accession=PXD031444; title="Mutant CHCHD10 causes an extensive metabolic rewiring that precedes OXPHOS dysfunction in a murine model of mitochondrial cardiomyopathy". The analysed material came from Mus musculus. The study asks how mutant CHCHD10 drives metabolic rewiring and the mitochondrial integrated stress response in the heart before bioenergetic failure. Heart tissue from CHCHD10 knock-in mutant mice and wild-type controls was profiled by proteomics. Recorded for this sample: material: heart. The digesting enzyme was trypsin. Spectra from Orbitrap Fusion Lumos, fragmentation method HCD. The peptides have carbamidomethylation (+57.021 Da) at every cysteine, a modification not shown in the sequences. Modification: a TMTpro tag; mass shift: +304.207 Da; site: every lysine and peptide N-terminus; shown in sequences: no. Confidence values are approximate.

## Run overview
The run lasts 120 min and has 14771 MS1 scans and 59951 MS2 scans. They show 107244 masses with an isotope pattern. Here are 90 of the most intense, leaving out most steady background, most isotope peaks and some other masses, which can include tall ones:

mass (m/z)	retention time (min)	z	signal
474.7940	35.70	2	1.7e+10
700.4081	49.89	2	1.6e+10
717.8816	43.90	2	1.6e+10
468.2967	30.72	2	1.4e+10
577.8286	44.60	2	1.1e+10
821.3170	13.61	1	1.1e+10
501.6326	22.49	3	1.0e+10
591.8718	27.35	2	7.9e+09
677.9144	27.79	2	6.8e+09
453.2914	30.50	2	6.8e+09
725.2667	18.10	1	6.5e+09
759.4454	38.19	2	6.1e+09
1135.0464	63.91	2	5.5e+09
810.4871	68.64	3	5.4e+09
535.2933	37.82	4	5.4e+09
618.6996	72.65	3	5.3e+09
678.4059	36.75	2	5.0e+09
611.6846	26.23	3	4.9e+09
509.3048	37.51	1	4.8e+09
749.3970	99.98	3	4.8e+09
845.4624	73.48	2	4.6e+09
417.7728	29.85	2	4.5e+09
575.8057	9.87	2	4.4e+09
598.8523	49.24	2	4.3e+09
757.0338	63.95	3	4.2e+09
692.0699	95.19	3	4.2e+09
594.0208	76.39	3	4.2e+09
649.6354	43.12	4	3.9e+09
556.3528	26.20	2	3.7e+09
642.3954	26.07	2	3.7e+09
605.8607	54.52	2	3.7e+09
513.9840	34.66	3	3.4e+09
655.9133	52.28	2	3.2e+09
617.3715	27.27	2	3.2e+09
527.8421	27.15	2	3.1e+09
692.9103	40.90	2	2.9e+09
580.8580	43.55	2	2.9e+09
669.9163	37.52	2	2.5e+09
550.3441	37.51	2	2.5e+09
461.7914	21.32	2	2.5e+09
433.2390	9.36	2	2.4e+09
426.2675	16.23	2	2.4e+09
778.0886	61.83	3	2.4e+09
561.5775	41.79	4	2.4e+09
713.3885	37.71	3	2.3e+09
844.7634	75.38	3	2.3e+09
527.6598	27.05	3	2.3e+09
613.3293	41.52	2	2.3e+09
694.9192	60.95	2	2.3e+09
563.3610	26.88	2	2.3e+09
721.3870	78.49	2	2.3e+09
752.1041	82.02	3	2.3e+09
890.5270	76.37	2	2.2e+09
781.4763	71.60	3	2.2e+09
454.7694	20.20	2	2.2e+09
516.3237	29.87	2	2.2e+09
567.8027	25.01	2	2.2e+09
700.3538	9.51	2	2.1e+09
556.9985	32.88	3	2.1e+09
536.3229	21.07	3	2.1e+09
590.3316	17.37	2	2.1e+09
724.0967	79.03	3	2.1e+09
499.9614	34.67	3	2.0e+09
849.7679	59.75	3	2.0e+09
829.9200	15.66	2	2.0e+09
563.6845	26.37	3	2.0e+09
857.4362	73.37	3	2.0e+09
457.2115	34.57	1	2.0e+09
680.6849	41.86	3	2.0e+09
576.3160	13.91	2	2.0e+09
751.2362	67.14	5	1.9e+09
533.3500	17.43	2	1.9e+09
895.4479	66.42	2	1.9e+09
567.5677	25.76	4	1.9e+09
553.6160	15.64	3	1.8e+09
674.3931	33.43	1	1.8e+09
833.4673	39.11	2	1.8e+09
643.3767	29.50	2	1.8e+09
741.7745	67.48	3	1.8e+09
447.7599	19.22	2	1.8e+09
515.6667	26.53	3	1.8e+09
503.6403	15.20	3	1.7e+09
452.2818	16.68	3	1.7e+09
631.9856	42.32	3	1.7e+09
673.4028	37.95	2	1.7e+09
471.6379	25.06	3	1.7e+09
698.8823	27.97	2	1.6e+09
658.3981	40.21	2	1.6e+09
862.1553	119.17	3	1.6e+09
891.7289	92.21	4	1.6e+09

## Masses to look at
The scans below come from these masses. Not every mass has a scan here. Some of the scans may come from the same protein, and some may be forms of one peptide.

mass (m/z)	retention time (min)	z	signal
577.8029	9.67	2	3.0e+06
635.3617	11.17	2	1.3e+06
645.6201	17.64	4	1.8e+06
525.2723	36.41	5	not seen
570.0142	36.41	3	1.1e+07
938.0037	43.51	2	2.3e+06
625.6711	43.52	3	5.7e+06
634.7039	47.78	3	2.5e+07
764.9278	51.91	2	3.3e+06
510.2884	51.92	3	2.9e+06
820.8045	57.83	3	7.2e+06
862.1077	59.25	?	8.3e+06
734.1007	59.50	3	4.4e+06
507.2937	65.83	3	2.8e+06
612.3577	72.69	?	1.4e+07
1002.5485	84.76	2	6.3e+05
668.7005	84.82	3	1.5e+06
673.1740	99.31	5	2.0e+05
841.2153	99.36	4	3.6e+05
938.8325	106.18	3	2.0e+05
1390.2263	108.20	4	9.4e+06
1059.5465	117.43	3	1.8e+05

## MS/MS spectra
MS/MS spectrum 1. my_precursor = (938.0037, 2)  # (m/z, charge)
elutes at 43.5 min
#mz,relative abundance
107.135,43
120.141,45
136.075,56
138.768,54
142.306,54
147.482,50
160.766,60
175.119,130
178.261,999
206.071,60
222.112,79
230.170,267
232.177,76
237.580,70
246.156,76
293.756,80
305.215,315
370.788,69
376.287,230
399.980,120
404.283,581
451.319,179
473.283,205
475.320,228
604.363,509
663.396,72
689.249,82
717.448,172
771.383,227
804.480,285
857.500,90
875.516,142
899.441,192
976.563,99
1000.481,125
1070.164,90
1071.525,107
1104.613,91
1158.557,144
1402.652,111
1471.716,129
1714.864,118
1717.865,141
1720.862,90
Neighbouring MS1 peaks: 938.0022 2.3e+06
Plausible peptides: {"VAELSATQCCK": "99%"}
Protein: DDB1- and CUL4-associated factor 8 (Dcaf8, Q8N7N5)
Labelled peaks: 305.215 = cleaved tag, 376.287 = a1, 404.283 = b1, 451.319 = y1, 475.320 = b2, 604.363 = b3, 717.448 = b4, 771.383 = y3, 804.480 = b5, 857.500 = b6-H2O, 875.516 = b6, 899.441 = y4, 976.563 = b7, 1000.481 = y5, 1071.525 = y6, 1104.613 = b8, 1158.557 = y7, 1471.716 = y10

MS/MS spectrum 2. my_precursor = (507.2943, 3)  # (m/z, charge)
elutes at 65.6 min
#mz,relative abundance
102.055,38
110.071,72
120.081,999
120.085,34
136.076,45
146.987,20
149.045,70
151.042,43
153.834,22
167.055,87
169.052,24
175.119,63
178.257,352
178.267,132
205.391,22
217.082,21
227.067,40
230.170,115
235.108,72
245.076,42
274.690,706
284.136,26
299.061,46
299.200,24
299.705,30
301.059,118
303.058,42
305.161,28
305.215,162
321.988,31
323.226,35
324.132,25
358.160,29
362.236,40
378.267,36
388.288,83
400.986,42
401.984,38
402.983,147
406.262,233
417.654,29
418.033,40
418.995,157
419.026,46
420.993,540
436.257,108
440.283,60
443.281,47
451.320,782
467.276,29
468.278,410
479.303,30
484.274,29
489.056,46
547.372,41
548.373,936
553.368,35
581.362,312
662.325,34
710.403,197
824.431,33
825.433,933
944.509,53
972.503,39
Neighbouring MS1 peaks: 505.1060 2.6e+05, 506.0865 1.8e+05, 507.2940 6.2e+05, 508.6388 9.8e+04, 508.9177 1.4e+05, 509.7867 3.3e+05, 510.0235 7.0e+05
Plausible peptides: {"YLEDFPK": "95%"}
Protein: Small ribosomal subunit protein mS31 (Mrps31, Q61733)
Labelled peaks: 102.055 = imm(E), 120.081 = imm(F), 136.076 = imm(Y), 217.082 = int ED-CO, 227.067 = int ED-H2O, 245.076 = int ED, 274.690 = y2++, 305.215 = cleaved tag, 358.160 = int LED, 440.283 = a1, 451.320 = y1, 468.278 = b1, 548.373 = y2, 553.368 = a2, 581.362 = b2, 710.403 = b3, 825.433 = b4, 944.509 = a5, 972.503 = b5

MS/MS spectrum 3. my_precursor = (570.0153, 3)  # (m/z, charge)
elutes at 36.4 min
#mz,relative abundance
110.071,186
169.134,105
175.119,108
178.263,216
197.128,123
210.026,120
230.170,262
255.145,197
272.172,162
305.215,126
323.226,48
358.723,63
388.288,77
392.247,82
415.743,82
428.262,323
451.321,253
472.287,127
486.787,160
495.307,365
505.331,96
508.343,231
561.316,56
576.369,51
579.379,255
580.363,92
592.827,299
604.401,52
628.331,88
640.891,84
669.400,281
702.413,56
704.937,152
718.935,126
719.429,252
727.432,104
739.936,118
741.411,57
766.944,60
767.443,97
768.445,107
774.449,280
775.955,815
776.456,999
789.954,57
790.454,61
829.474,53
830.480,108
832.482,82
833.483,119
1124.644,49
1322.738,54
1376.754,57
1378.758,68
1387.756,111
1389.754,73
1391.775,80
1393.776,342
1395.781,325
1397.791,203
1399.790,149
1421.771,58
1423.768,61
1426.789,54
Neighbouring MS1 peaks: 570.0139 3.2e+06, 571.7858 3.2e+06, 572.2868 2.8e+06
Plausible peptides: {"SIVDKEGVPR": "99%"}
Protein: Eukaryotic translation initiation factor 3 subunit C (Eif3c, Q8R1B4)
Labelled peaks: 175.119 = y1, 255.145 = y2-NH3, 272.172 = y2, 305.215 = cleaved tag, 392.247 = b1, 428.262 = y4, 495.307 = y6++, 505.331 = b2, 576.369 = b5++, 604.401 = b3, 640.891 = b6++, 669.400 = b7++, 718.935 = b8++, 719.429 = b4

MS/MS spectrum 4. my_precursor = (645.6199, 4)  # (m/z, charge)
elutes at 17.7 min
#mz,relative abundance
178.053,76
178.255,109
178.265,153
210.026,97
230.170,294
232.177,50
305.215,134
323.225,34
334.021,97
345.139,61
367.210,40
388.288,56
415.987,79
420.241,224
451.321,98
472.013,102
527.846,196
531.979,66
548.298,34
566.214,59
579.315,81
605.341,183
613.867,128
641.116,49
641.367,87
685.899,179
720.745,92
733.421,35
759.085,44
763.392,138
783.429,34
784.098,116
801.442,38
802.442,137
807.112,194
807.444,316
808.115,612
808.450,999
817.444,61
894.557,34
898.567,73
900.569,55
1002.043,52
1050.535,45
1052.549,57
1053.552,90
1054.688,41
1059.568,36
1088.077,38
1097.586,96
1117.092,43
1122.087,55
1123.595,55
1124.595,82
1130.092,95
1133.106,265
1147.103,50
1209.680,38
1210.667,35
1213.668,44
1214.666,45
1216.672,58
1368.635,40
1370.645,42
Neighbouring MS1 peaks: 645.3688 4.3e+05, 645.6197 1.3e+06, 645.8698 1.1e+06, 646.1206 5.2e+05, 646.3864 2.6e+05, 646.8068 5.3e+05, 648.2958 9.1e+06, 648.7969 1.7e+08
Plausible peptides: {"DGANKDGSGDGNKK": "90%"}
Protein: ATP-dependent clpX-like chaperone, mitochondrial (Clpx, Q9JHS4)
Labelled peaks: 305.215 = cleaved tag, 420.241 = b1, 451.321 = y1, 527.846 = y4++, 548.298 = b3, 605.341 = b6++, 613.867 = y6++, 641.116 = precursor-H2O++++, 641.367 = precursor-NH3++++, 685.899 = y8++, 720.745 = y13+++, 733.421 = int ANKD, 763.392 = b10++, 1054.688 = y4, 1209.680 = b6

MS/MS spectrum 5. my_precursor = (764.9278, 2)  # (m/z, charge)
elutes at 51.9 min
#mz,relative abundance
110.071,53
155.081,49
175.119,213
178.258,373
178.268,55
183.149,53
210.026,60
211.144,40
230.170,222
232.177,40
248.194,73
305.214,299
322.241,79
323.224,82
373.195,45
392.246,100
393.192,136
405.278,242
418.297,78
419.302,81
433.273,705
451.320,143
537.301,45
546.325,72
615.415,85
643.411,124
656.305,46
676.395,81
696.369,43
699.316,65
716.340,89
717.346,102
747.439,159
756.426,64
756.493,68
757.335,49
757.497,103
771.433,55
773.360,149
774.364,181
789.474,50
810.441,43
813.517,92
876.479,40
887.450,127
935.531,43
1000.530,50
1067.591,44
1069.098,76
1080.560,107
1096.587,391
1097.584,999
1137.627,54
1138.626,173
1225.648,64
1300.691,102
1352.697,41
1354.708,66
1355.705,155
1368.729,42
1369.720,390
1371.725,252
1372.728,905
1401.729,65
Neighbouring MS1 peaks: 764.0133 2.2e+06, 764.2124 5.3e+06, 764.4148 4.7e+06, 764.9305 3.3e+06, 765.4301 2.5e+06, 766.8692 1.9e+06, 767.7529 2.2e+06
Plausible peptides: {"QPLLGPPESMR": "99%"}
Protein: Eukaryotic translation initiation factor 3 subunit C (Eif3c, Q8R1B4)
Labelled peaks: 175.119 = y1, 305.214 = cleaved tag, 393.192 = y3, 405.278 = a1, 433.273 = b1, 615.415 = a3, 643.411 = b3, 699.316 = y6-NH3, 716.340 = y6, 756.493 = b4, 773.360 = y7, 813.517 = b5, 1096.587 = y10

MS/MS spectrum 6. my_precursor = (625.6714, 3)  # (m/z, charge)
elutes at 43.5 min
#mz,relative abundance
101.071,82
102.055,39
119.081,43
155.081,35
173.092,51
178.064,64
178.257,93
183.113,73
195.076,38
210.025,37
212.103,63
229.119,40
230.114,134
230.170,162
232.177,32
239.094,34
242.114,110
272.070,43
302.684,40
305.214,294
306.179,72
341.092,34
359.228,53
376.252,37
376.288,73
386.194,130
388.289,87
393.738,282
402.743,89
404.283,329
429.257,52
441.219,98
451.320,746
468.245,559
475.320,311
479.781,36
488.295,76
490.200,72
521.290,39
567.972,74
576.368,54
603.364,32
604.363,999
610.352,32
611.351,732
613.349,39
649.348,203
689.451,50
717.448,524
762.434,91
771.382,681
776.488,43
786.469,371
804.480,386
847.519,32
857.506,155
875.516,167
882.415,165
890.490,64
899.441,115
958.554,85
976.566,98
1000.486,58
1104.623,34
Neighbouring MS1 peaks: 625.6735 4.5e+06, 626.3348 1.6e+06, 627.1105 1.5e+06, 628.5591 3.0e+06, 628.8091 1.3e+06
The same neutral mass as scan 1, in a different charge state and at about the same time. The peaks in common include scan 1's b5, b6, b7, b8, y1, y3, y4 and y5.
Plausible peptides: {"VAELSATQCCK": "99%"}
Protein: DDB1- and CUL4-associated factor 8 (Dcaf8, Q8N7N5)
Labelled peaks: 101.071 = imm(Q), 102.055 = imm(E), 155.081 = int AT-H2O, 173.092 = int AT, 212.103 = int TQ-H2O, 230.114 = int TQ, 305.214 = cleaved tag, 306.179 = y2++, 376.288 = a1, 386.194 = y3++, 404.283 = b1, 451.320 = y1, 475.320 = b2, 576.368 = a3, 604.363 = b3, 611.351 = y2, 689.451 = a4, 717.448 = b4, 771.382 = y3, 776.488 = a5, 786.469 = b5-H2O, 804.480 = b5, 847.519 = a6, 857.506 = b6-H2O, 875.516 = b6, 882.415 = y4-NH3, 899.441 = y4, 958.554 = b7-H2O, 976.566 = b7, 1000.486 = y5, 1104.623 = b8

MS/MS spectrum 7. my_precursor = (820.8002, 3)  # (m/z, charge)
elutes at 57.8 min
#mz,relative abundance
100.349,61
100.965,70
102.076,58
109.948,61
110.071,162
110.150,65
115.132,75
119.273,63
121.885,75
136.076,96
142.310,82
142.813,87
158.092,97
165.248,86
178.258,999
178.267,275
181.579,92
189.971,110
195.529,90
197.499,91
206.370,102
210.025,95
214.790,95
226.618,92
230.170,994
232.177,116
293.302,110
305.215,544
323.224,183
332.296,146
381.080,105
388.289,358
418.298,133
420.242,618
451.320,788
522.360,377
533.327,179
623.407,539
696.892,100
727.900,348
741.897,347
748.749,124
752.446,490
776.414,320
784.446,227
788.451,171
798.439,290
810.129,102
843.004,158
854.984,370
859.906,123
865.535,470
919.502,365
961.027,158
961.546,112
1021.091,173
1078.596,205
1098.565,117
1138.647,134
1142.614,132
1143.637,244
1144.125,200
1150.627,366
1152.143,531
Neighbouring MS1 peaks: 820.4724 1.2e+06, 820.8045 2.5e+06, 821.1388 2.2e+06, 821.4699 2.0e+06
Plausible peptides: {"DLQDKNCLLETAK": "90%"}
Protein: Rho-associated protein kinase 2 (Rock2, P70336)
Labelled peaks: 305.215 = cleaved tag, 420.242 = b1, 451.320 = y1, 522.360 = y2, 533.327 = b2, 623.407 = y3, 741.897 = b7++, 752.446 = y4, 776.414 = b4, 798.439 = b8++, 843.004 = y9++, 854.984 = b9++, 865.535 = y5, 919.502 = b10++, 961.027 = b11-H2O++, 1021.091 = y12++, 1138.647 = y7

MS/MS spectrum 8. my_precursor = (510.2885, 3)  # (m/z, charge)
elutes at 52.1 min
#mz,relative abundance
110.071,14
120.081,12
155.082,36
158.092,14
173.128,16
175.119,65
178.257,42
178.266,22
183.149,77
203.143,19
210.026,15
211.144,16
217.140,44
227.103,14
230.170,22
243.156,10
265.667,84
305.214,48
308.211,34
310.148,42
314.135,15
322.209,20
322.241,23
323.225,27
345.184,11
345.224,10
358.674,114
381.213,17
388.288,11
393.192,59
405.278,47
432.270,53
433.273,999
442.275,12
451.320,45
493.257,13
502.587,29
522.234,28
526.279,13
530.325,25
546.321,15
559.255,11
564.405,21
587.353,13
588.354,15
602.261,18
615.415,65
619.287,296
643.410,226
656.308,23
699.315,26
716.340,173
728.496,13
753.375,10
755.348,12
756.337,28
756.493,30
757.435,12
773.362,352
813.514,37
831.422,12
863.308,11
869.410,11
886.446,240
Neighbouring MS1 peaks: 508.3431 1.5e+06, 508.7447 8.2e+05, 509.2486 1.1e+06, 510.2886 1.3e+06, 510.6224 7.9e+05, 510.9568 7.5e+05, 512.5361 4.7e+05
The same neutral mass as scan 5, in a different charge state and at about the same time. Shared peaks include scan 5's b1, b3, b4, b5, y1, y3, y6 and y7.
Plausible peptides: {"QPLLGPPESMR": "99%"}
Protein: Eukaryotic translation initiation factor 3 subunit C (Eif3c, Q8R1B4)
Labelled peaks: 155.082 = int GP, 158.092 = y1-NH3, 175.119 = y1, 183.149 = int PL-CO, 211.144 = int PL, 227.103 = int PE, 305.214 = cleaved tag, 310.148 = y5++, 314.135 = int PES, 358.674 = y6++, 393.192 = y3, 405.278 = a1, 433.273 = b1, 522.234 = y4, 530.325 = b2, 602.261 = y5-NH3, 615.415 = a3, 619.287 = y5, 643.410 = b3, 699.315 = y6-NH3, 716.340 = y6, 728.496 = a4, 755.348 = y7-H2O, 756.337 = y7-NH3, 756.493 = b4, 773.362 = y7, 813.514 = b5, 886.446 = y8

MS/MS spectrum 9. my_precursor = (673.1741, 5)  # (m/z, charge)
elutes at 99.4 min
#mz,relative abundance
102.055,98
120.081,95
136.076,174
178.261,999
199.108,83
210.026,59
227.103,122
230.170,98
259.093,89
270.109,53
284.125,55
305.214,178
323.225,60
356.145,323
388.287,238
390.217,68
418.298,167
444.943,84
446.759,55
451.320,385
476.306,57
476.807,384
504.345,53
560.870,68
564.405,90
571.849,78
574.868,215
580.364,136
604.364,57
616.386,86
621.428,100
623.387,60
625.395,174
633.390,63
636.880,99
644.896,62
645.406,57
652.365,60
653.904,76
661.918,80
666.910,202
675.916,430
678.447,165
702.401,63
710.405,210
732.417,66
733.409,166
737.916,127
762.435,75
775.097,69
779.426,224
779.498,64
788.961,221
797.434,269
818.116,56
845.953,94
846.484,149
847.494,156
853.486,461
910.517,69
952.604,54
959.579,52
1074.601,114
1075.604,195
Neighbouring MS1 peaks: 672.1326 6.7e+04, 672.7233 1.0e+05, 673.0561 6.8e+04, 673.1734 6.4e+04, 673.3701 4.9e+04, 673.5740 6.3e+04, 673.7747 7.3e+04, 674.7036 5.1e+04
Plausible peptides: {"IYESIEEAKSEAMKEMEK": "99%"}
Protein: Rho-associated protein kinase 2 (Rock2, P70336)
Labelled peaks: 102.055 = imm(E), 136.076 = imm(Y), 305.214 = cleaved tag, 418.298 = b1, 451.320 = y1, 580.364 = y2, 633.390 = int EAK, 636.880 = y5++, 702.401 = y6++, 710.405 = b3, 737.916 = y7++, 762.435 = int EEAK, 775.097 = y12+++, 779.426 = b4-H2O, 797.434 = b4, 818.116 = y13+++, 845.953 = y9++, 910.517 = b5

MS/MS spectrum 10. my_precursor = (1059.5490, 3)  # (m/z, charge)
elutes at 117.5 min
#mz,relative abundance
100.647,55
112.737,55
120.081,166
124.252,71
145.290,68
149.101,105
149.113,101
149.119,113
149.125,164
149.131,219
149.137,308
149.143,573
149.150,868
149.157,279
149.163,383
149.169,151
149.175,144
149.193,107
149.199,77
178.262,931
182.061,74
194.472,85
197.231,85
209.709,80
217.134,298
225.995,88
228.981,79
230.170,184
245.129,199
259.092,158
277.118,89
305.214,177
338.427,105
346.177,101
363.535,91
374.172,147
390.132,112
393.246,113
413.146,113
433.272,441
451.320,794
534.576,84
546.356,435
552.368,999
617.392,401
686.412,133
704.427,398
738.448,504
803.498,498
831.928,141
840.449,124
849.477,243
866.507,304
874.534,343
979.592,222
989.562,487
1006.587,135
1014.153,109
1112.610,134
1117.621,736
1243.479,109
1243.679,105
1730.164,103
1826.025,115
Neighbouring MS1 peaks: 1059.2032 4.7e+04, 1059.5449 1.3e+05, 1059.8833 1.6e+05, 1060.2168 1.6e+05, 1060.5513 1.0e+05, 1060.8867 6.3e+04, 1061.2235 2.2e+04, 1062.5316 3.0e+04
Plausible peptides: {"QLASVADQPFENGFEEMIQWTK": "99%"}
Protein: Small ribosomal subunit protein mS31 (Mrps31, Q61733)
Labelled peaks: 120.081 = imm(F), 217.134 = int PF-CO, 245.129 = int PF, 259.092 = int EE, 277.118 = int FE, 305.214 = cleaved tag, 374.172 = int PFE, 390.132 = int EEM, 433.272 = b1, 451.320 = y1, 546.356 = b2, 552.368 = y2, 617.392 = b3, 686.412 = b4-H2O, 704.427 = b4, 738.448 = y3, 803.498 = b5, 849.477 = y4-NH3, 866.507 = y4, 874.534 = b6, 979.592 = y5, 989.562 = b7, 1117.621 = b8

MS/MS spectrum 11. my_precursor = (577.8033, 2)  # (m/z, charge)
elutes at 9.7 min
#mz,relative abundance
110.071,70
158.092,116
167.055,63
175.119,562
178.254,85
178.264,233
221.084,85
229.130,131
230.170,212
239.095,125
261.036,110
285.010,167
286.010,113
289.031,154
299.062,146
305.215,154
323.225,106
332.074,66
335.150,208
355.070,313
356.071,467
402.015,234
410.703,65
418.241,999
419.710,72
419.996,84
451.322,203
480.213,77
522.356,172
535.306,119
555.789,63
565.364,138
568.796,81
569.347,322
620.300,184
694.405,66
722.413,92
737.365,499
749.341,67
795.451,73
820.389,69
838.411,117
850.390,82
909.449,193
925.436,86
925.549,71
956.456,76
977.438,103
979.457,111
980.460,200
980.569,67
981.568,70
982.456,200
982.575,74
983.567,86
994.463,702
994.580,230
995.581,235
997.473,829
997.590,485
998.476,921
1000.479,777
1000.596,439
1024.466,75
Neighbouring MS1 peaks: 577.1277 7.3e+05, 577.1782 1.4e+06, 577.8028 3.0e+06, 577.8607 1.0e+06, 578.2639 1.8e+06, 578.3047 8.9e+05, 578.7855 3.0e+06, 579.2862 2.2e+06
Plausible peptides: {"TESDTAAR": "99%"}
Protein: Rho-associated protein kinase 2 (Rock2, P70336)
Labelled peaks: 158.092 = y1-NH3, 175.119 = y1, 229.130 = y2-NH3, 305.215 = cleaved tag, 418.241 = y4, 535.306 = b2, 568.796 = precursor-H2O++, 620.300 = y6, 737.365 = b4, 749.341 = y7, 838.411 = b5, 909.449 = b6

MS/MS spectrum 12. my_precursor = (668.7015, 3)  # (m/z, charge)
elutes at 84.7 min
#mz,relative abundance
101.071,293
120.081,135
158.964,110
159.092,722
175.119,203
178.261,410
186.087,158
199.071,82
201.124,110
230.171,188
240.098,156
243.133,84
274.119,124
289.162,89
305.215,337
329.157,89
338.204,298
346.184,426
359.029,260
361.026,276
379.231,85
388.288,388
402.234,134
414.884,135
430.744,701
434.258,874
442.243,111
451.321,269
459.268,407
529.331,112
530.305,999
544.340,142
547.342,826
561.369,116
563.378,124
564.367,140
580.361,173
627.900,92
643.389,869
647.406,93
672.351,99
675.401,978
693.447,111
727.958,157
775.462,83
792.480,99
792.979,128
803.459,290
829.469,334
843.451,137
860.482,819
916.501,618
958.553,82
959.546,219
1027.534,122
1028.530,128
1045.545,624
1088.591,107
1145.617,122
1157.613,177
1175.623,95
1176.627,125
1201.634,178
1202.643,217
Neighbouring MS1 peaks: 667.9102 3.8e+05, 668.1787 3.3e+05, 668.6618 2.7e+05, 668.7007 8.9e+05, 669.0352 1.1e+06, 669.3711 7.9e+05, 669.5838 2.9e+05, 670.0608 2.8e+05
Plausible peptides: {"EIQQGVESWIALGNR": "99%"}
Protein: Bifunctional methylenetetrahydrofolate dehydrogenase/cyclohydrolase 2, mitochondrial (Mthfd2l, D3YZG8)
Labelled peaks: 101.071 = imm(Q), 159.092 = imm(W), 175.119 = y1, 186.087 = int QG, 274.119 = int SW, 289.162 = y2, 305.215 = cleaved tag, 329.157 = y3-NH3, 346.184 = y3, 434.258 = b1, 442.243 = y4-NH3, 459.268 = y4, 529.331 = b2-H2O, 530.305 = y5, 547.342 = b2, 643.389 = y6, 647.406 = a3, 675.401 = b3, 775.462 = a4, 803.459 = b4, 829.469 = y7, 843.451 = b5-NH3, 860.482 = b5, 916.501 = y8, 959.546 = b6, 1027.534 = y9-H2O, 1028.530 = y9-H2O M+1, 1045.545 = y9, 1088.591 = b7, 1157.613 = b8-H2O, 1175.623 = b8, 1176.627 = b8 M+1, 1201.634 = y11, 1202.643 = y11 M+1

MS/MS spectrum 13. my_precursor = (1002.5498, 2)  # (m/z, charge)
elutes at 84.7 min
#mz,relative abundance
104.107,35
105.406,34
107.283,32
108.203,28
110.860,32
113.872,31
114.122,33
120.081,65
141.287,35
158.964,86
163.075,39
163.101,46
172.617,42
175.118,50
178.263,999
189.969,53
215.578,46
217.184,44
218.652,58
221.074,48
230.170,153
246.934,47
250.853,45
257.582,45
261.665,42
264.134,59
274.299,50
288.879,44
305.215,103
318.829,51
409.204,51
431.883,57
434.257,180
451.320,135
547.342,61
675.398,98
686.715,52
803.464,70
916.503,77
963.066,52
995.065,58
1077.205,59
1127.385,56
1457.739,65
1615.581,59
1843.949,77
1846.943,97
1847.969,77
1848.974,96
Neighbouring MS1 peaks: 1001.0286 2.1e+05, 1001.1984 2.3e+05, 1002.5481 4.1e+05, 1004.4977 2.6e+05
The same neutral mass as scan 12, in a different charge state and at about the same time. The peaks in common include that scan's b1, b2, b3, b4, y1 and y8.
Plausible peptides: {"EIQQGVESWIALGNR": "90%"}
Protein: Bifunctional methylenetetrahydrofolate dehydrogenase/cyclohydrolase 2, mitochondrial (Mthfd2l, D3YZG8)
Labelled peaks: 175.118 = y1, 305.215 = cleaved tag, 434.257 = b1, 547.342 = b2, 675.398 = b3, 803.464 = b4, 916.503 = y8, 1457.739 = y13

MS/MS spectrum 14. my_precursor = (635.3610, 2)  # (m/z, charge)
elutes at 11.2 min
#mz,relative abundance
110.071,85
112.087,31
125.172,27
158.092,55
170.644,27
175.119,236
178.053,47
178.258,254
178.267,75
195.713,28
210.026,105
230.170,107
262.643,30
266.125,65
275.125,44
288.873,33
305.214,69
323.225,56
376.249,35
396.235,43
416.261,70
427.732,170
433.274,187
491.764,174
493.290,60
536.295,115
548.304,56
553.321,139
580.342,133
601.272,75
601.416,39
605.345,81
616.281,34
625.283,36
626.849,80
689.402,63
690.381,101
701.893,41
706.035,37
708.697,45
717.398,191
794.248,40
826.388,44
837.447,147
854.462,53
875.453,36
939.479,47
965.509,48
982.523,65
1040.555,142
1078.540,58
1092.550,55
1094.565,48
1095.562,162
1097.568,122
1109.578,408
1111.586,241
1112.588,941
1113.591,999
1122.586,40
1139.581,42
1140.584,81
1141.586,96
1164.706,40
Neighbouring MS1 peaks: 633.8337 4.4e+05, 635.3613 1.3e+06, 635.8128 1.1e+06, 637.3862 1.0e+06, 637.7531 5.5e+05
Plausible peptides: {"QFHHQLR": "99%"}
Protein: Eukaryotic translation initiation factor 3 subunit C (Eif3c, Q8R1B4)
Labelled peaks: 110.071 = imm(H), 112.087 = imm(R-NH3), 158.092 = y1-NH3, 175.119 = y1, 305.214 = cleaved tag, 416.261 = y3, 427.732 = b4++, 433.274 = b1, 491.764 = b5++, 536.295 = y4-NH3, 548.304 = b6++, 553.321 = y4, 580.342 = b2, 626.849 = precursor-NH3++, 689.402 = a3, 690.381 = y5, 717.398 = b3, 837.447 = y6, 854.462 = b4, 982.523 = b5

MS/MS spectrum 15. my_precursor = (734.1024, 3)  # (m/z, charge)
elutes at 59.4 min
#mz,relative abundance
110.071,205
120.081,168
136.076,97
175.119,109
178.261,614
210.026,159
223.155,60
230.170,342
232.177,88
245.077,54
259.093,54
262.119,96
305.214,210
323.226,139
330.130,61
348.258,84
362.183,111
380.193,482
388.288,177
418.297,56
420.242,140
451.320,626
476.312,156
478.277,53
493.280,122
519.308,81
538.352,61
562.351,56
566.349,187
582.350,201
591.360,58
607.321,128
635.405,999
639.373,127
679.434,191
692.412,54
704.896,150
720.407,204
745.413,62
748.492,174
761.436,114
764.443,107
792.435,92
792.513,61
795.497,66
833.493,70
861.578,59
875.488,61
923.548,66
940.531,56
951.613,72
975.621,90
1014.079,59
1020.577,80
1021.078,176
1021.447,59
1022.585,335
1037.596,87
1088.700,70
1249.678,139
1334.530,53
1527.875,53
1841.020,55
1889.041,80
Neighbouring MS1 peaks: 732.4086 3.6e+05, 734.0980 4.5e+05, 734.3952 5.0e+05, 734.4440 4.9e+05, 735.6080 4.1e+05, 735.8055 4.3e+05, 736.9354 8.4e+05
Plausible peptides: {"DVKPDNMLLDK": "99%"}
Protein: Rho-associated protein kinase 2 (Rock2, P70336) (or a close relative)
Labelled peaks: 305.214 = cleaved tag, 420.242 = b1, 451.320 = y1, 476.312 = b3++, 519.308 = b2, 566.349 = y2, 582.350 = b5++, 639.373 = b6++, 679.434 = y3, 704.896 = b7++, 761.436 = b8++, 792.513 = y4, 875.488 = b10++, 923.548 = y5, 951.613 = b3, 1020.577 = y6-NH3, 1037.596 = y6, 1249.678 = y8

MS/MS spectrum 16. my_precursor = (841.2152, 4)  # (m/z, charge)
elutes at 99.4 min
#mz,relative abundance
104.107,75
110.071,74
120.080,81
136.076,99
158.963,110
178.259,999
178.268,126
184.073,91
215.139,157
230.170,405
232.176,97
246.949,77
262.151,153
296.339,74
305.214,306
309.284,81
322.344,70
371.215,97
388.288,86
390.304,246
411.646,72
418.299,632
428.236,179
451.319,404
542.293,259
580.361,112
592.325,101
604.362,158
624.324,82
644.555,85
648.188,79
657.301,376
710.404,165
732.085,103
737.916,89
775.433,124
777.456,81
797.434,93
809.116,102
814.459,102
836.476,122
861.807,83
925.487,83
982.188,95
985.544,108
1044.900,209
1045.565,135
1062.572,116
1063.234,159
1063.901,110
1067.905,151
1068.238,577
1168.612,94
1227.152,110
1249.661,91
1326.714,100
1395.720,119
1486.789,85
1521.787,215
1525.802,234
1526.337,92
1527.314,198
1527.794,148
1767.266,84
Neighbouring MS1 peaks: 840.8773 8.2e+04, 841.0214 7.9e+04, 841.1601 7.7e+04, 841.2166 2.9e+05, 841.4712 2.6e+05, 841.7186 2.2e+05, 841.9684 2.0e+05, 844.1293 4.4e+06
The same neutral mass as scan 9, at another charge and at about the same time. Recurring here: that scan's b1, b3, b4, y1, y2 and y7++.
Plausible peptides: {"IYESIEEAKSEAMKEMEK": "99%"}
Protein: Rho-associated protein kinase 2 (Rock2, P70336)
Labelled peaks: 136.076 = imm(Y), 305.214 = cleaved tag, 390.304 = a1, 418.299 = b1, 451.319 = y1, 580.361 = y2, 710.404 = b3, 732.085 = y11+++, 737.916 = y7++, 797.434 = b4, 836.476 = b9++, 982.188 = y17+++, 1168.612 = b7, 1326.714 = y15++

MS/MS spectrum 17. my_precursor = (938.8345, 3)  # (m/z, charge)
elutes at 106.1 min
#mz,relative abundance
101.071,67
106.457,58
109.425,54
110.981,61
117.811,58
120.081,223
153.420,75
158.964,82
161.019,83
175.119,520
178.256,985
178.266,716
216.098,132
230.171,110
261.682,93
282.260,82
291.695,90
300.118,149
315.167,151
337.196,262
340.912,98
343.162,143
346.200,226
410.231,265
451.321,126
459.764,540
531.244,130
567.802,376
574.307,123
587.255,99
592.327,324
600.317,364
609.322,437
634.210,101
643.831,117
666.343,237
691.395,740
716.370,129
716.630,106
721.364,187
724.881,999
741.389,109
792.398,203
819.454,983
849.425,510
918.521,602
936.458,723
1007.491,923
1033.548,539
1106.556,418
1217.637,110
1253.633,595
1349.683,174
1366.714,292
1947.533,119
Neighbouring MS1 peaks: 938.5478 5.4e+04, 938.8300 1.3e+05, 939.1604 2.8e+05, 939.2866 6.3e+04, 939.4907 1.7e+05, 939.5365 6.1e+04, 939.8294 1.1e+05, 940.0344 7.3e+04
Plausible peptides: {"GETVQVDTTNVLFVASGAFNGLDR": "90%"}
Protein: ATP-dependent clpX-like chaperone, mitochondrial (Clpx, Q9JHS4)
Labelled peaks: 101.071 = imm(Q), 120.081 = imm(F), 175.119 = y1, 216.098 = int TN, 315.167 = int TNV, 343.162 = int QVD, 592.327 = b3, 691.395 = b4, 721.364 = y6, 724.881 = y14-NH3++, 792.398 = y7, 819.454 = b5, 849.425 = y8, 918.521 = b6, 936.458 = y9, 1007.491 = y10, 1033.548 = b7, 1106.556 = y11, 1217.637 = b9-H2O, 1253.633 = y12, 1349.683 = b10, 1366.714 = y13

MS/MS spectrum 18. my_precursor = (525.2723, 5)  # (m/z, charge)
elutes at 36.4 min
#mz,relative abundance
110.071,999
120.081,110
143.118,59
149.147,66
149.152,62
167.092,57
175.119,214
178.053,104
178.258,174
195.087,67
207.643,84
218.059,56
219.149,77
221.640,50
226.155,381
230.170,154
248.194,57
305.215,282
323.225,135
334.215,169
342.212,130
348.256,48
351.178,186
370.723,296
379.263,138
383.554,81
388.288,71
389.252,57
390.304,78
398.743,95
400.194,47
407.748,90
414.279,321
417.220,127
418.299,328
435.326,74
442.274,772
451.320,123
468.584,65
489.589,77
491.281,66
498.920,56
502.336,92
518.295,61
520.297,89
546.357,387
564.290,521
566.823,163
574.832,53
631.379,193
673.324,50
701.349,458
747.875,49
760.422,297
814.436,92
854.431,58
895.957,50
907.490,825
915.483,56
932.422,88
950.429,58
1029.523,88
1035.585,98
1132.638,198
Plausible peptides: {"LQHGLEGHTGCVNTLHFNQR": "99%"}
Protein: DDB1- and CUL4-associated factor 8 (Dcaf8, Q8N7N5)
Labelled peaks: 110.071 = imm(H), 120.081 = imm(F), 167.092 = int HG-CO, 175.119 = y1, 195.087 = int HG, 218.059 = int GC, 305.215 = cleaved tag, 342.212 = b3++, 351.178 = y5++, 370.723 = b4++, 390.304 = a1, 400.194 = y3-NH3, 417.220 = y3, 418.299 = b1, 498.920 = b11+++, 520.297 = b7++, 546.357 = b2, 564.290 = y4, 673.324 = y11++, 701.349 = y5, 747.875 = b11++, 814.436 = y6, 854.431 = b13++, 895.957 = b14-H2O++, 915.483 = y7, 1029.523 = y8

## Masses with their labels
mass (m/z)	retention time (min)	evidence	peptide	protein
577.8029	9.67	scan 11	TESDTAAR	Rock2
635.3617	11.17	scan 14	QFHHQLR	Eif3c
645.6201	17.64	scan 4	DGANKDGSGDGNKK	Clpx
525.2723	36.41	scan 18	LQHGLEGHTGCVNTLHFNQR	Dcaf8
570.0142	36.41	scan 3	SIVDKEGVPR	Eif3c
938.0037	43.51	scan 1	VAELSATQCCK	Dcaf8
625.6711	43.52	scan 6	VAELSATQCCK	Dcaf8
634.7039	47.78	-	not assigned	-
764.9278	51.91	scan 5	QPLLGPPESMR	Eif3c
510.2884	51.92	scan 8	QPLLGPPESMR	Eif3c
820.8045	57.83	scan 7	DLQDKNCLLETAK	Rock2
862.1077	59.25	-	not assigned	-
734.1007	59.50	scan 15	DVKPDNMLLDK	Rock2 (or a close relative)
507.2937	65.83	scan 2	YLEDFPK	Mrps31
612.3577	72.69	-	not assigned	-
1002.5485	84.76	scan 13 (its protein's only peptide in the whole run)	EIQQGVESWIALGNR	Mthfd2l (rests on one peptide)
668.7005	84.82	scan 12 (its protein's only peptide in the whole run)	EIQQGVESWIALGNR	Mthfd2l (rests on one peptide)
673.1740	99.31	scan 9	IYESIEEAKSEAMKEMEK	Rock2
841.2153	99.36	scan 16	IYESIEEAKSEAMKEMEK	Rock2
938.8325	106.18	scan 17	GETVQVDTTNVLFVASGAFNGLDR	Clpx
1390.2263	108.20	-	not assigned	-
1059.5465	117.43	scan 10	QLASVADQPFENGFEEMIQWTK	Mrps31

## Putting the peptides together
- Scans 1, 6 and 18: 2 peptides of DDB1- and CUL4-associated factor 8 (Dcaf8, Q8N7N5). These scans cover residues 179-198 and 258-268 of its 591 residues.
- Scans 2 and 10: 2 peptides of Small ribosomal subunit protein mS31 (Mrps31, Q61733). These scans cover residues 274-295 and 326-332 of its 384 residues.
- Scans 3, 5, 8 and 14: 3 peptides of Eukaryotic translation initiation factor 3 subunit C (Eif3c, Q8R1B4). These scans cover residues 95-104, 711-717 and 722-732 of its 911 residues.
- Scans 4 and 17: 2 peptides of ATP-dependent clpX-like chaperone, mitochondrial (Clpx, Q9JHS4). These scans cover residues 69-82 and 406-429 of its 634 residues.
- Scans 7, 9, 11, 15 and 16: 4 peptides of Rho-associated protein kinase 2 (Rock2, P70336). These scans cover residues 214-224, 573-580, 601-613 and 721-738 of its 1388 residues. 1 of the peptides could also come from a close relative.